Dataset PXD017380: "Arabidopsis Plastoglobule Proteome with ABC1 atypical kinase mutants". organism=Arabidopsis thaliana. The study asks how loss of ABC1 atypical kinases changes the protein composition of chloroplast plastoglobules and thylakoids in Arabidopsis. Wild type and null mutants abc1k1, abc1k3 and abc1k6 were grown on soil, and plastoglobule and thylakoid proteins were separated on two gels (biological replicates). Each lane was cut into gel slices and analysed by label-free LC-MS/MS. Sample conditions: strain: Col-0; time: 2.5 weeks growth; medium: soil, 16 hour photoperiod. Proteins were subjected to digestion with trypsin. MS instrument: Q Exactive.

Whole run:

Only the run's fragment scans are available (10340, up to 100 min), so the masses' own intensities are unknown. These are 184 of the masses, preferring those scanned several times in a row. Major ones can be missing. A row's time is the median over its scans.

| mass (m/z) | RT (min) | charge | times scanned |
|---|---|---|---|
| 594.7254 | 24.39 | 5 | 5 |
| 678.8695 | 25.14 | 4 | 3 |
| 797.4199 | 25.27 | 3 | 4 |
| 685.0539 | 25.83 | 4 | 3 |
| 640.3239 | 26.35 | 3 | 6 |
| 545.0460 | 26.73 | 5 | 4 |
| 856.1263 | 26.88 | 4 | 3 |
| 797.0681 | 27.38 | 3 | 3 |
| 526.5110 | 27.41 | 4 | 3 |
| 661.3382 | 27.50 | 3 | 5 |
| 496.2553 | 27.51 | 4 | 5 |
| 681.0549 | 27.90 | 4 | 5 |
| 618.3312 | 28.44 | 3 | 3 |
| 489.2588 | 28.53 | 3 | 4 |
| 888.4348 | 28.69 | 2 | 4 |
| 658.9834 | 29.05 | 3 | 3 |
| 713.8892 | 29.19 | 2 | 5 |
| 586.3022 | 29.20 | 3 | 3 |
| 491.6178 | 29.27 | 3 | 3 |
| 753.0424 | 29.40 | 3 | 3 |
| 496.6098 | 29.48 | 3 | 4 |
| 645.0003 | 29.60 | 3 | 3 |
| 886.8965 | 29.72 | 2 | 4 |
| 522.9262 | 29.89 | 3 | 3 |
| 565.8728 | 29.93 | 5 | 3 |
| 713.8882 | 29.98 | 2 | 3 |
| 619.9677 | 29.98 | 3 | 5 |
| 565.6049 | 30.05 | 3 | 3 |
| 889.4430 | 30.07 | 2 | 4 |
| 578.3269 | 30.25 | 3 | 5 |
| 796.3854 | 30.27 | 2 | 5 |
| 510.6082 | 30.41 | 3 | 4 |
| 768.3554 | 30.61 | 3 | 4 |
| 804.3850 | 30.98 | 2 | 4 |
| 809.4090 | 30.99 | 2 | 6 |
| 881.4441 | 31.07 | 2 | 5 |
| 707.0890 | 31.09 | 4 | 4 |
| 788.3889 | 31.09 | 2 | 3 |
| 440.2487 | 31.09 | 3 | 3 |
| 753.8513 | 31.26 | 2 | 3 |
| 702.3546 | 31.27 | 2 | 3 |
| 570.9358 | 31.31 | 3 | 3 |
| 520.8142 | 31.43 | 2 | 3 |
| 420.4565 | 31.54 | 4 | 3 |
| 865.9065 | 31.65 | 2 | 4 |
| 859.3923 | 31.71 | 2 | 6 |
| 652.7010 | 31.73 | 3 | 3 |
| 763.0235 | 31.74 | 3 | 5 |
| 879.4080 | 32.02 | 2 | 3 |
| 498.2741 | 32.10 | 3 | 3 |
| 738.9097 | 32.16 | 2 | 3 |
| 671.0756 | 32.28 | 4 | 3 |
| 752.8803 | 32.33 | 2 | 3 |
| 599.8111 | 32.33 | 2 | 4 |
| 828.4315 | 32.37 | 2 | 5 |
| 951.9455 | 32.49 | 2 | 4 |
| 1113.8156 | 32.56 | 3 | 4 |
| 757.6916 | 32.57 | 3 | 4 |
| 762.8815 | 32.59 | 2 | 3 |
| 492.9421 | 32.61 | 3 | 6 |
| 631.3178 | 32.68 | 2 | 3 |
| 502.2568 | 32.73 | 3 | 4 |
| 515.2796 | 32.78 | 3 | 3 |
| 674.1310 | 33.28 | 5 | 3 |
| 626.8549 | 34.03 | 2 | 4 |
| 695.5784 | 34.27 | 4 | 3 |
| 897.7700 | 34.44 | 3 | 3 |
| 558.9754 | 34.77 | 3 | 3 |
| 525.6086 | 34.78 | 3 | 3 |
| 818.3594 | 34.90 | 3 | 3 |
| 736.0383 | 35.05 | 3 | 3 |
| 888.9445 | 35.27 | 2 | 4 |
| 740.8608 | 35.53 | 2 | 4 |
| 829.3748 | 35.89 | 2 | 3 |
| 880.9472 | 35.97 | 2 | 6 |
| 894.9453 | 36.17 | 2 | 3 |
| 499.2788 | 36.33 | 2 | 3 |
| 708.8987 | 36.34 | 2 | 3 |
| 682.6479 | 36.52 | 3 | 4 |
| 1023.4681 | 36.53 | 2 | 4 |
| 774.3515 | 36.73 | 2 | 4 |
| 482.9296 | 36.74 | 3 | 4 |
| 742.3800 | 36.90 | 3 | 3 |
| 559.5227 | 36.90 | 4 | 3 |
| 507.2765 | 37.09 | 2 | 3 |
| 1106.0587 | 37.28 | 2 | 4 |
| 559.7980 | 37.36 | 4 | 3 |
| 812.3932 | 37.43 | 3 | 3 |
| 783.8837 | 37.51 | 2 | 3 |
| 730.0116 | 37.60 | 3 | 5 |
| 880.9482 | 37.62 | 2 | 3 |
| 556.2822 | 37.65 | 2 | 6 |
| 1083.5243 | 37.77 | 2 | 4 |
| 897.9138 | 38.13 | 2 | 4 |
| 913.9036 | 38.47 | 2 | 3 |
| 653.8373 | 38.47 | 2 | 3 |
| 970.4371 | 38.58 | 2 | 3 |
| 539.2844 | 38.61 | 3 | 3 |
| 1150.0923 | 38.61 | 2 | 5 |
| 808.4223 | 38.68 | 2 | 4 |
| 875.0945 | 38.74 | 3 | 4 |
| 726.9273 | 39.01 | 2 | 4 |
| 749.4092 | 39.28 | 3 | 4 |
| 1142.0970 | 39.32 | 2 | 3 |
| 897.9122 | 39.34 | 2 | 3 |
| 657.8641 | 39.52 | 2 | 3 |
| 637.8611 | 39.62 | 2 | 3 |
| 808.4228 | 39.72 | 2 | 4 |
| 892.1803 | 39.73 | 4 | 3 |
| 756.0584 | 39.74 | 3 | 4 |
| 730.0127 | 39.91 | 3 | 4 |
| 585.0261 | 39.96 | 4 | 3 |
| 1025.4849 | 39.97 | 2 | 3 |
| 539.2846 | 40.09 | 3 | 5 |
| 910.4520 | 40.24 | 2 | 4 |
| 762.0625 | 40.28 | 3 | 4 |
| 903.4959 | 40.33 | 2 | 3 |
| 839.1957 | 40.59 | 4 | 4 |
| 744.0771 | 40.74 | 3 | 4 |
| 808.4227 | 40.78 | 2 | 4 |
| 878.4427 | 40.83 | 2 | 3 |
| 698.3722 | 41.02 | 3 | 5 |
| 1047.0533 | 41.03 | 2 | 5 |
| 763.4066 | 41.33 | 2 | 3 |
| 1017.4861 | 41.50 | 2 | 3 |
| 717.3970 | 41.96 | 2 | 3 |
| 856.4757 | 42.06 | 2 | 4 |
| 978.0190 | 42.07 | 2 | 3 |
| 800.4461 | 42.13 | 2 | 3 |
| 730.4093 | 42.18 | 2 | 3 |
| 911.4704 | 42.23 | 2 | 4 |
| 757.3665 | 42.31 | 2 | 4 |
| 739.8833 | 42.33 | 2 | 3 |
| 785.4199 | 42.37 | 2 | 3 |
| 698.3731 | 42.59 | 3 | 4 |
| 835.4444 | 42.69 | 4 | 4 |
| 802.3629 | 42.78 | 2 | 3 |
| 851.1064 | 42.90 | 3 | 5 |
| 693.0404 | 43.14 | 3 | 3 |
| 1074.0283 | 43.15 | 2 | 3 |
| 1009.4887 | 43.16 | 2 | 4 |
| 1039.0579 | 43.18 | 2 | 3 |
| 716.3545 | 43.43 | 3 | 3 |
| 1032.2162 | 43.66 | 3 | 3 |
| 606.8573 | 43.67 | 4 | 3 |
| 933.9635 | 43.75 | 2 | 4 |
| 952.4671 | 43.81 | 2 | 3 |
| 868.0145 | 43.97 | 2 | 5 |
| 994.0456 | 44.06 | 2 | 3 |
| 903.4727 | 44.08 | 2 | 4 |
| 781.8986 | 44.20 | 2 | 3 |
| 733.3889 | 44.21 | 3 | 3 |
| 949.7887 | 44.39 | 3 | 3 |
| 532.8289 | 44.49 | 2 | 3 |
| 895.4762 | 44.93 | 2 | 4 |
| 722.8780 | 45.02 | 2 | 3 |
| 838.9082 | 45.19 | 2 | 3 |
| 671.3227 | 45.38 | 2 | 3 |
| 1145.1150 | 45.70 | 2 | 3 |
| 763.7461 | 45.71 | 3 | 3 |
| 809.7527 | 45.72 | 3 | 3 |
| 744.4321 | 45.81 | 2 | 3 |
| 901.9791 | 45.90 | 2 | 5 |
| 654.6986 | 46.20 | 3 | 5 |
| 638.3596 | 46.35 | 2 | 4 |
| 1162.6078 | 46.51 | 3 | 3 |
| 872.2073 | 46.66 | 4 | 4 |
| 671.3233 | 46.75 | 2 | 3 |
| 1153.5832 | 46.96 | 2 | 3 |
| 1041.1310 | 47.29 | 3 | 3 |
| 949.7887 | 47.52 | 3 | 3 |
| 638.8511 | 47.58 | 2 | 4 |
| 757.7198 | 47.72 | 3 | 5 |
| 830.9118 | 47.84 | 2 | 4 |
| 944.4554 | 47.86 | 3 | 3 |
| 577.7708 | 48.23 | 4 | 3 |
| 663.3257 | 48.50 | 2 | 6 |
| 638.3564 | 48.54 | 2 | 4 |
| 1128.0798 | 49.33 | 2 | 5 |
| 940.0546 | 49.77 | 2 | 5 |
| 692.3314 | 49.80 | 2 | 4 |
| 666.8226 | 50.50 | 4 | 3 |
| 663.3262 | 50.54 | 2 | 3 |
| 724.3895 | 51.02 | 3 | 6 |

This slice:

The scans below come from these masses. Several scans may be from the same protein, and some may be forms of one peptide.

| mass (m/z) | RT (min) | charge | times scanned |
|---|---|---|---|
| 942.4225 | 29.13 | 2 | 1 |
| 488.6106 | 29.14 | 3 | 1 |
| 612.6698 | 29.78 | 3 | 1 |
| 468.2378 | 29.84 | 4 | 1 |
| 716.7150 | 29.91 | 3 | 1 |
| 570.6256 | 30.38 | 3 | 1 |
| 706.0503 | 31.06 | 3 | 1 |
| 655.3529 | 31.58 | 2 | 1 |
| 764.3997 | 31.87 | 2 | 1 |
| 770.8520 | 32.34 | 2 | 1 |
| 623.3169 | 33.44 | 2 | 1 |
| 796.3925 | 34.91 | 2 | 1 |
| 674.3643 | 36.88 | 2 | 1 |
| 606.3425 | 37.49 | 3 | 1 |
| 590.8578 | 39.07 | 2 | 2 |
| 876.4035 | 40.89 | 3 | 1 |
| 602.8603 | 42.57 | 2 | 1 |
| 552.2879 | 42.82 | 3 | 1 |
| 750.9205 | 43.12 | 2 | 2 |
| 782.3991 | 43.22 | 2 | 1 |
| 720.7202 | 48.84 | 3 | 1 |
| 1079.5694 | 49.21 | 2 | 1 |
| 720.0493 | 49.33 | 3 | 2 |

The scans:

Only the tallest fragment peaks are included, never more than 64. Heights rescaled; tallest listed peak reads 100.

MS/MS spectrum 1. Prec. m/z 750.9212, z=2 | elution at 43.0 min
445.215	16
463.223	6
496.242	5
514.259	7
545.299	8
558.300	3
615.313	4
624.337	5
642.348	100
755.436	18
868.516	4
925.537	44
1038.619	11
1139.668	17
Best match: DFVTLGLLPPTAEK
Assignment confidence: confident, 99%
Other possibilities: -
Protein: Uncharacterized aarF domain-containing protein kinase At1g71810, chloroplastic (At1g71810, Q94BU1)
Peak identities:
445.215 → b4-H2O+
463.223 → b4+
496.242 → int. PPTAE
545.299 → y5+
558.300 → b5-H2O+
615.313 → b6-H2O+
624.337 → y6-H2O+
642.348 → y6+
755.436 → y7+
868.516 → y8+
925.537 → y9+
1038.619 → y10+
1139.668 → y11+

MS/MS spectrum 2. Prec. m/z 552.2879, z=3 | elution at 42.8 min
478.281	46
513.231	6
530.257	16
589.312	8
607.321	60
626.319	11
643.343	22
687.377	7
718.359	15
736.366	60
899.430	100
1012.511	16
Best match: SSLQNLLYEEGVFR
Assignment confidence: fairly confident, 90%
Other possibilities: -
Protein: Uncharacterized aarF domain-containing protein kinase At1g71810, chloroplastic (At1g71810, Q94BU1)
Peak identities:
478.281 → y4+
513.231 → b5-NH3+
530.257 → b5+
589.312 → y5-H2O+
607.321 → y5+
626.319 → b6-NH3+
643.343 → b6+
718.359 → y6-H2O+
736.366 → y6+
899.430 → y7+
1012.511 → y8+

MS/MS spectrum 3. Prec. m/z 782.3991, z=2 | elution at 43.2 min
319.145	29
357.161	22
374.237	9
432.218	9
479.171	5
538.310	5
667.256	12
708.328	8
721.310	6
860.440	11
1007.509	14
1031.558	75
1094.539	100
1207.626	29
Best match: ENLLSFEDLENLK
Assignment confidence: fairly confident, 90%
Other possibilities: -
Protein: Mannosyl-oligosaccharide 1,2-alpha-mannosidase MNS3 (MNS3, Q93Y37)
Peak identities:
374.237 → y3+
860.440 → y7+
1007.509 → y8+
1094.539 → y9+
1207.626 → y10+

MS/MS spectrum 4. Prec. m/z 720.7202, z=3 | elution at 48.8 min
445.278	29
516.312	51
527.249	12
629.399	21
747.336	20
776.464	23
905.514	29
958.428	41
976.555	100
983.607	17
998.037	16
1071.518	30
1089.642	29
Best match: ISNPYGDPNILAEFIAGQLK
Assignment confidence: fairly confident, 90%
Other possibilities: -
Protein: Small ribosomal subunit protein uS3c (rps3, P56798)
Peak identities:
445.278 → y4+
516.312 → y5+
629.399 → y6+
747.336 → b7+
776.464 → y7+
905.514 → y8+
958.428 → b9+
976.555 → y9+
1071.518 → b10+
1089.642 → y10+

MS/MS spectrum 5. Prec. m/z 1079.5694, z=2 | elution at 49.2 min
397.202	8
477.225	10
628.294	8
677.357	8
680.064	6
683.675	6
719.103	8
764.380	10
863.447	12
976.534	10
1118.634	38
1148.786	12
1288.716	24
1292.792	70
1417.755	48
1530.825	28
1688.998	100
Best match: VLDNGEIEGIAALVSSLDSAGK
Assignment confidence: fairly confident, 90%
Other possibilities: -
Protein: Aspartate--tRNA ligase, chloroplastic/mitochondrial (At4g33760, F4JJT9)
Peak identities:
477.225 → y5+
628.294 → b6+
764.380 → y8+
863.447 → y9+
976.534 → y10+
1288.716 → y14+
1417.755 → y15+
1530.825 → y16+

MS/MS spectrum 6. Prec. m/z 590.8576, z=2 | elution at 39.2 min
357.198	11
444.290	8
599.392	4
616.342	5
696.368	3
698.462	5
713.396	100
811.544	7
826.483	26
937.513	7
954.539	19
Best match: LLQLPGDLVGR
Assignment confidence: confident, 99%
Other possibilities: -
Protein: Uncharacterized aarF domain-containing protein kinase At1g71810, chloroplastic (At1g71810, Q94BU1)
Peak identities:
357.198 → y7++
444.290 → y4+
616.342 → y6+
696.368 → y7-NH3+
713.396 → y7+
826.483 → y8+
937.513 → y9-NH3+
954.539 → y9+

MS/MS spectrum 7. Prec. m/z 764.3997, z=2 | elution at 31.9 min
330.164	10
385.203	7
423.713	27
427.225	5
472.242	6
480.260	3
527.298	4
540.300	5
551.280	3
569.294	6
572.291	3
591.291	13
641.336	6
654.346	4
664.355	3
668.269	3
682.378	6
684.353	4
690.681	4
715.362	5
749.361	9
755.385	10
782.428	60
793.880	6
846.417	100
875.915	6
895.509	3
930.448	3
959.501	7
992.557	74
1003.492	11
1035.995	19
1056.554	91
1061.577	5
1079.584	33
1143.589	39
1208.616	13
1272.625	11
Best match: AALESPLPGTPTAM[Oxidation]R
Assignment confidence: confident, 99%
Other possibilities: -
Protein: Dolichyl-diphosphooligosaccharide--protein glycosyltransferase subunit STT3A (STT3A, Q93ZY3)
Peak identities:
330.164 → int. LES
385.203 → b4+
423.713 → y8++
472.242 → b5+
480.260 → y9++
527.298 → y5-CH4SO+
540.300 → y11-CH4SO++
551.280 → b6-H2O+
569.294 → b6+
572.291 → y11++
591.291 → y5+
682.378 → b7+
684.353 → y13-H2O++
749.361 → y7+
755.385 → p-H2O++
846.417 → y8+
959.501 → y9+
992.557 → y10-CH4SO+
1056.554 → y10+
1079.584 → y11-CH4SO+
1143.589 → y11+
1272.625 → y12+

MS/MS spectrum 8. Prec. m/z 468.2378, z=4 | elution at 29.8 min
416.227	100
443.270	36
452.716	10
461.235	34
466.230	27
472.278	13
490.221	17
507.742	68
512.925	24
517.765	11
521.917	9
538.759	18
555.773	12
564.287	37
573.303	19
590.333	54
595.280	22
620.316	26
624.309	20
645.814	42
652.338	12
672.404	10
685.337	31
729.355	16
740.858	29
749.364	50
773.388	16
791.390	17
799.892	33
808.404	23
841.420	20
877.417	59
Best match: LGTTQSHHSLW[Dioxidation]FAQPK
Assignment confidence: tentative, 40%
Other possibilities: -
Protein: Small ribosomal subunit protein uS3c (rps3, P56798), if the peptide is right
Peak identities:
443.270 → y4+
466.230 → b9-H2O++
490.221 → int. QSHH
564.287 → y9-H2O++
573.303 → y5-NH3+
590.333 → y5+
685.337 → y11++
740.858 → b13-H2O++
749.364 → y12++
791.390 → y13-NH3++
799.892 → y13++
808.404 → y6+
841.420 → y14-H2O++

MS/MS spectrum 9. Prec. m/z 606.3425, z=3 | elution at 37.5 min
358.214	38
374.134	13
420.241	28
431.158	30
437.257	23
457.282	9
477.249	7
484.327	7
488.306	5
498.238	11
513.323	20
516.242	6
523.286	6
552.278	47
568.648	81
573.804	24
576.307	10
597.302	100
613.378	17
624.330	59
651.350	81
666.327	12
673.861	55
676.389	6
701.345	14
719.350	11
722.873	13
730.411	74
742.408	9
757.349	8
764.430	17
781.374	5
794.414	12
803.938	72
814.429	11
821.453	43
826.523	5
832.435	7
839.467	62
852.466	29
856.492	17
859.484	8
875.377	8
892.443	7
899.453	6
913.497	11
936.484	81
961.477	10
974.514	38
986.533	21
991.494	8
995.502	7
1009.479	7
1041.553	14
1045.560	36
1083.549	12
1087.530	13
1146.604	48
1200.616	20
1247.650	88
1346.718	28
Best match: LPFLVTTADENKDLIK
Assignment confidence: confident, 99%
Other possibilities: -
Protein: Aspartate--tRNA ligase, chloroplastic/mitochondrial (At4g33760, F4JJT9)
Peak identities:
358.214 → b3+
457.282 → int. PFLV
488.306 → y4+
523.286 → y9++
568.648 → y15+++
573.804 → y10++
624.330 → y11++
673.861 → y12++
722.873 → b13++
730.411 → y13++
803.938 → y14++
852.466 → y15++
859.484 → y7+
974.514 → y8+
1045.560 → y9+
1146.604 → y10+
1247.650 → y11+
1346.718 → y12+
Probable second peptide in the scan: QFDGLVDVYR, charge 2, m/z 606.31; its peaks: y4+ 552.278, y5+ 651.350, y6+ 764.430, y7+ 821.453, y8+ 936.484, y9+ 1083.549

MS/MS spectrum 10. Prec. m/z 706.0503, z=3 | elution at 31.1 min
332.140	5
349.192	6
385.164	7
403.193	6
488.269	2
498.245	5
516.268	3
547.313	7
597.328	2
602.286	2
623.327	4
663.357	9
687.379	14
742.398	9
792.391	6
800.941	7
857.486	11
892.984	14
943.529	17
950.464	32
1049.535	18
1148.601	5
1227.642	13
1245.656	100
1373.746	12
Best match: TETALVQKPVVGTESNIAMK
Assignment confidence: confident, 99%
Other possibilities: -
Protein: Uncharacterized aarF domain-containing protein kinase At1g71810, chloroplastic (At1g71810, Q94BU1)
Peak identities:
349.192 → y3+
488.269 → a5+
516.268 → b5+
597.328 → b6-H2O+
623.327 → y12++
663.357 → y6+
687.379 → y13++
742.398 → y14-H2O++
792.391 → y7+
800.941 → y15++
857.486 → y16++
943.529 → y18++
950.464 → y9+
1049.535 → y10+
1148.601 → y11+
1227.642 → y12-H2O+
1245.656 → y12+
1373.746 → y13+

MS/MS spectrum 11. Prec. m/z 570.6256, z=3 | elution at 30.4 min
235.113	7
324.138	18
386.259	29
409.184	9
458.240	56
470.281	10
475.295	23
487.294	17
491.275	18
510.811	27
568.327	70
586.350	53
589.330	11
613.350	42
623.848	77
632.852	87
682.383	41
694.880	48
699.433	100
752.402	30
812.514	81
Best match: SSM[Oxidation]YANDIIIKPADR
Assignment confidence: fairly confident, 90%
Other possibilities: -
Protein: Mannosyl-oligosaccharide 1,2-alpha-mannosidase MNS3 (MNS3, Q93Y37)
Peak identities:
458.240 → y4+
568.327 → y5-H2O+
613.350 → y11++
682.383 → y6-NH3+
694.880 → y12++
812.514 → y7+

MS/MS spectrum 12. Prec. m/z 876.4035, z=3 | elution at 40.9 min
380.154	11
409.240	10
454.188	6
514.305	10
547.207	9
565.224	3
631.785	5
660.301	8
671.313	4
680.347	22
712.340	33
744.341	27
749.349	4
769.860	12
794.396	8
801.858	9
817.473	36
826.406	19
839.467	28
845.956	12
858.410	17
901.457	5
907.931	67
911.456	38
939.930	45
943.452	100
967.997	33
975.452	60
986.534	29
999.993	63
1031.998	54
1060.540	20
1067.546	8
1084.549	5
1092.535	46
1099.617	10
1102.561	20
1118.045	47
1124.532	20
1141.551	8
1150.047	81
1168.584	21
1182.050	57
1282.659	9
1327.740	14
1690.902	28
Best match: TYDGQLAYLDFGM[Oxidation]M[Oxidation]GDFRPELR
Assignment confidence: fairly confident, 90%
Other possibilities: -
Protein: Uncharacterized aarF domain-containing protein kinase At1g71810, chloroplastic (At1g71810, Q94BU1)
Peak identities:
409.240 → y6++
514.305 → y4+
565.224 → b5+
660.301 → b6-H2O+
744.341 → y12++
749.349 → b7+
769.860 → y13-CH4SO++
801.858 → y13++
817.473 → y6+
826.406 → y14-CH4SO++
858.410 → y14++
907.931 → y15-CH4SO++
939.930 → y15++
943.452 → y16-CH4SO++
975.452 → y16++
999.993 → y17-CH4SO++
1031.998 → y17++
1092.535 → y19-CH4SO++
1124.532 → y19++
1150.047 → y20-CH4SO++
1182.050 → y20++

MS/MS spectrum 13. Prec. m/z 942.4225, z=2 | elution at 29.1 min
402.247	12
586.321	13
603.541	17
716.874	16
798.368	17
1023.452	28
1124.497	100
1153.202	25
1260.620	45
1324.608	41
Best match: SGSGPSSSLTEEDM[Oxidation]TNLR
Assignment confidence: fairly confident, 90%
Other possibilities: -
Protein: Uncharacterized aarF domain-containing protein kinase At1g71810, chloroplastic (At1g71810, Q94BU1)
Peak identities:
402.247 → y3+
798.368 → y14++
1023.452 → y8+
1124.497 → y9+
1260.620 → y11-CH4SO+
1324.608 → y11+

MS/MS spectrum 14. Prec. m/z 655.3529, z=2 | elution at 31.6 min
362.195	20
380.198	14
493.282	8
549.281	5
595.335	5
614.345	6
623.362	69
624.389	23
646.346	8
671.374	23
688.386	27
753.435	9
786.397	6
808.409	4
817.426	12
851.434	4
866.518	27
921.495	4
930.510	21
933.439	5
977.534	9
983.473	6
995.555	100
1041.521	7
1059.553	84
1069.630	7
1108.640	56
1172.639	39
Best match: HLELEPM[Oxidation]IVGR
Assignment confidence: confident, 99%
Other possibilities: -
Protein: Phosphomethylpyrimidine synthase, chloroplastic (THIC, O82392)
Peak identities:
380.198 → b3+
493.282 → b4+
624.389 → y6-CH4SO+
646.346 → p-H2O++
688.386 → y6+
817.426 → y7+
866.518 → y8-CH4SO+
930.510 → y8+
995.555 → y9-CH4SO+
1059.553 → y9+
1108.640 → y10-CH4SO+
1172.639 → y10+

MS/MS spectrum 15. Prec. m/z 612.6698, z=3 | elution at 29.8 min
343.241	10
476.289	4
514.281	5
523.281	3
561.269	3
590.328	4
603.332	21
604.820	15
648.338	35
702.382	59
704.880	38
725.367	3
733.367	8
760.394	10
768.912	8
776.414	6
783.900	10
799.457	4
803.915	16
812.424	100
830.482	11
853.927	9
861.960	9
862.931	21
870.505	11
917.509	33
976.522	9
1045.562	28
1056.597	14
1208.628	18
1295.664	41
Best match: LVSQLSYQSKPESLTR
Assignment confidence: confident, 99%
Other possibilities: -
Protein: Pentatricopeptide repeat-containing protein At3g09650, chloroplastic (HCF152, Q9SF38)
Peak identities:
476.289 → y4+
514.281 → y9-H2O++
523.281 → y9++
604.820 → y10++
648.338 → y11++
702.382 → y6+
704.880 → y12++
760.394 → y13-NH3++
768.912 → y13++
803.915 → y14-NH3++
812.424 → y14++
830.482 → y7+
861.960 → y15++
917.509 → y8+
1045.562 → y9+
1208.628 → y10+
1295.664 → y11+

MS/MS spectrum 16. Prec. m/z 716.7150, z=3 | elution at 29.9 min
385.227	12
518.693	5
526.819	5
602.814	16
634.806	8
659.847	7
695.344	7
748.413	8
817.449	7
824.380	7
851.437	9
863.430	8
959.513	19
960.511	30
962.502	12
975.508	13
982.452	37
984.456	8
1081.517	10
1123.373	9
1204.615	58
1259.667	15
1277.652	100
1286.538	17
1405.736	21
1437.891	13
Best match: TETALVQKPVVGTESNIAM[Dioxidation]K
Assignment confidence: doubtful, 35%
Other possibilities: -
Protein: Uncharacterized aarF domain-containing protein kinase At1g71810, chloroplastic (At1g71810, Q94BU1), if the peptide is right
Peak identities:
695.344 → y6+
824.380 → y7+
959.513 → y18++
982.452 → y9+
1081.517 → y10+
1277.652 → y12+
1405.736 → y13+

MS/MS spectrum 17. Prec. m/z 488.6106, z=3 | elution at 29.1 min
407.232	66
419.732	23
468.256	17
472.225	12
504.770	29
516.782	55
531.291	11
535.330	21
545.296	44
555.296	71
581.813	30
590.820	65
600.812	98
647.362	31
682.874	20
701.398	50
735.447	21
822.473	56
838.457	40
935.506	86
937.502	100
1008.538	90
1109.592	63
Best match: VALATADSSLKPYK
Assignment confidence: confident, 99%
Other possibilities: -
Protein: Small-subunit processome Utp12 domain-containing protein (AXX17_At5g10940, A0A178UCI2)
Peak identities:
407.232 → y3+
504.770 → y9++
535.330 → y4+
555.296 → y10++
581.813 → y11-H2O++
590.820 → y11++
647.362 → y12++
682.874 → y13++
735.447 → y6+
822.473 → y7+
937.502 → y8+
1008.538 → y9+
1109.592 → y10+
Probable second peptide in the scan: TFQGPPHGIQVER, charge 3, m/z 489.26; its peaks: y4+ 531.291, y6+ 701.398, y7+ 838.457, y8+ 935.506

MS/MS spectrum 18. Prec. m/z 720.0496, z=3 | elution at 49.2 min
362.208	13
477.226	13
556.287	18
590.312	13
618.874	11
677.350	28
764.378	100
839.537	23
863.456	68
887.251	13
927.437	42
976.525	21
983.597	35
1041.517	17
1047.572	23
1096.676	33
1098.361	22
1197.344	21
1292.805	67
The same neutral mass as scan 5, at another charge and at about the same time. The peaks in common include scan 5's y5+, y8+, y9+ and y10+.
Best match: VLDNGEIEGIAALVSSLDSAGK
Assignment confidence: fairly confident, 90%
Other possibilities: -
Protein: Aspartate--tRNA ligase, chloroplastic/mitochondrial (At4g33760, F4JJT9)
Peak identities:
362.208 → y4+
477.226 → y5+
590.312 → y6+
677.350 → y7+
764.378 → y8+
863.456 → y9+
927.437 → b9+
976.525 → y10+
1047.572 → y11+

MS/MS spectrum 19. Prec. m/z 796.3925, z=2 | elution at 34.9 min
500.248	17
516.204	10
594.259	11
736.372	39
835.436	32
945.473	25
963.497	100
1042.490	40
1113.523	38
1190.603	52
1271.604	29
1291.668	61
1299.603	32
Best match: NGETNIQVTTDLMR
Assignment confidence: fairly confident, 90%
Other possibilities: -
Protein: Fatty acid amide hydrolase (FAAH, Q7XJJ7)
Peak identities:
516.204 → b5+
736.372 → y6+
835.436 → y7+
945.473 → y8-H2O+
963.497 → y8+
1190.603 → y10+
1291.668 → y11+

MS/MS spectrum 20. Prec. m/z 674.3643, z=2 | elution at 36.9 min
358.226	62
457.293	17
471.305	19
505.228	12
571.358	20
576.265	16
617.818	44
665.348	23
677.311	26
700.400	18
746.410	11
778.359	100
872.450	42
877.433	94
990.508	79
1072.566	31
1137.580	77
Against scan 9, this peptide measures about 469.29 Da lighter. Shifted by that mass: scan 9's y8+ to 505.228 (y4+ here), y9+ to 576.265 (y5+ here), y10+ to 677.311 (y6+ here), y11+ to 778.359 (y7+ here), y12+ to 877.433 (y8+ here).
Best match: LPFLVTTADENK
Assignment confidence: confident, 99%
Other possibilities: -
Protein: Aspartate--tRNA ligase, chloroplastic/mitochondrial (At4g33760, F4JJT9)
Peak identities:
471.305 → b4+
505.228 → y4+
576.265 → y5+
617.818 → y11++
665.348 → p-H2O++
677.311 → y6+
778.359 → y7+
877.433 → y8+
990.508 → y9+
1137.580 → y10+

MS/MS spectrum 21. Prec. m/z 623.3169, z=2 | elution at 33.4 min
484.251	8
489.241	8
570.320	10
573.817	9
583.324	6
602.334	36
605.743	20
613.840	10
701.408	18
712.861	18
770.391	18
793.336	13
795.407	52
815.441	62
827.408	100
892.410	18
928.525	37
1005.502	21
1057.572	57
Best match: unassigned

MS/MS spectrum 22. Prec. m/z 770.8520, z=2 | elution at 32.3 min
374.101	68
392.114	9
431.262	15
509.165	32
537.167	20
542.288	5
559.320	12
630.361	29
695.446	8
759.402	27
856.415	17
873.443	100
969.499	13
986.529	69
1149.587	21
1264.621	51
Best match: EM[Oxidation]DYLNEAQNGIK
Assignment confidence: confident, 99%
Other possibilities: -
Protein: Uncharacterized aarF domain-containing protein kinase At1g71810, chloroplastic (At1g71810, Q94BU1)
Peak identities:
374.101 → b3-H2O+
392.114 → b3+
431.262 → y4+
537.167 → b4-H2O+
559.320 → y5+
630.361 → y6+
759.402 → y7+
856.415 → y8-NH3+
873.443 → y8+
969.499 → y9-NH3+
986.529 → y9+
1149.587 → y10+
1264.621 → y11+

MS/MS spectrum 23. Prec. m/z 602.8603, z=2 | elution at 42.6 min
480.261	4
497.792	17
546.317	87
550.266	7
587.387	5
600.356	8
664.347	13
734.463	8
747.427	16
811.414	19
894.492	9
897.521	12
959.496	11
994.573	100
Best match: IPPYFSLVIR
Assignment confidence: confident, 99%
Other possibilities: -
Protein: Uncharacterized aarF domain-containing protein kinase At1g71810, chloroplastic (At1g71810, Q94BU1)
Peak identities:
497.792 → y8++
546.317 → y9++
587.387 → y5+
734.463 → y6+
897.521 → y7+
994.573 → y8+

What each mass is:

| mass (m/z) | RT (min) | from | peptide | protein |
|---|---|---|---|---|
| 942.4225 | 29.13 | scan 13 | SGSGPSSSLTEEDM[Oxidation]TNLR | At1g71810 |
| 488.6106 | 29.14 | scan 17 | VALATADSSLKPYK | Small-subunit processome Utp12 domain-containing protein (A0A178UCI2) |
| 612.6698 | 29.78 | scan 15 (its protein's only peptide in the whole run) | LVSQLSYQSKPESLTR | HCF152 (rests on one peptide) |
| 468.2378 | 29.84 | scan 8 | LGTTQSHHSLW[Dioxidation]FAQPK (only a guess) | rps3, if the peptide is right |
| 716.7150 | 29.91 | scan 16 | TETALVQKPVVGTESNIAM[Dioxidation]K (only a guess) | At1g71810, if the peptide is right |
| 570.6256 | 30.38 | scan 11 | SSM[Oxidation]YANDIIIKPADR | MNS3 |
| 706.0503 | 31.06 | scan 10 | TETALVQKPVVGTESNIAMK | At1g71810 |
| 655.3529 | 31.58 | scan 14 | HLELEPM[Oxidation]IVGR | THIC |
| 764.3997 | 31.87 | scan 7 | AALESPLPGTPTAM[Oxidation]R | STT3A |
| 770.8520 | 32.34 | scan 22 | EM[Oxidation]DYLNEAQNGIK | At1g71810 |
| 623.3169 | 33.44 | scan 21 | unassigned | - |
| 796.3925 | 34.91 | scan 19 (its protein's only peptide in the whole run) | NGETNIQVTTDLMR | FAAH (rests on one peptide) |
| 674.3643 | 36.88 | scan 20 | LPFLVTTADENK | At4g33760 |
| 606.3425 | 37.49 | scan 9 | LPFLVTTADENKDLIK | At4g33760 |
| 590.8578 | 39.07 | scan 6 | LLQLPGDLVGR | At1g71810 |
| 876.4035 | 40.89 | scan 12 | TYDGQLAYLDFGM[Oxidation]M[Oxidation]GDFRPELR | At1g71810 |
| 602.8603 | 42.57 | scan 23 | IPPYFSLVIR | At1g71810 |
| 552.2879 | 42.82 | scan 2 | SSLQNLLYEEGVFR | At1g71810 |
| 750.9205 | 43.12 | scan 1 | DFVTLGLLPPTAEK | At1g71810 |
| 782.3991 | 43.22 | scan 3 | ENLLSFEDLENLK | MNS3 |
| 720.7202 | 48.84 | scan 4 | ISNPYGDPNILAEFIAGQLK | rps3 |
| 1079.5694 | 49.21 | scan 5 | VLDNGEIEGIAALVSSLDSAGK | At4g33760 |
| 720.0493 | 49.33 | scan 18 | VLDNGEIEGIAALVSSLDSAGK | At4g33760 |

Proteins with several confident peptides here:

- Scans 1, 2, 6, 10, 12, 13, 22 and 23: 8 peptides of Uncharacterized aarF domain-containing protein kinase At1g71810, chloroplastic (At1g71810, Q94BU1). These scans cover residues 266-278, 352-373, 394-407, 449-458, 498-511, 525-544, 584-601 and 667-677 of its 692 residues. Scan 16 may belong here too.
- Scans 3 and 11: 2 peptides of Mannosyl-oligosaccharide 1,2-alpha-mannosidase MNS3 (MNS3, Q93Y37). These scans cover residues 450-462 and 505-519 of its 624 residues.
- Scans 5, 9, 18 and 20: 3 peptides of Aspartate--tRNA ligase, chloroplastic/mitochondrial (At4g33760, F4JJT9). These scans cover residues 183-198 and 439-460 of its 664 residues.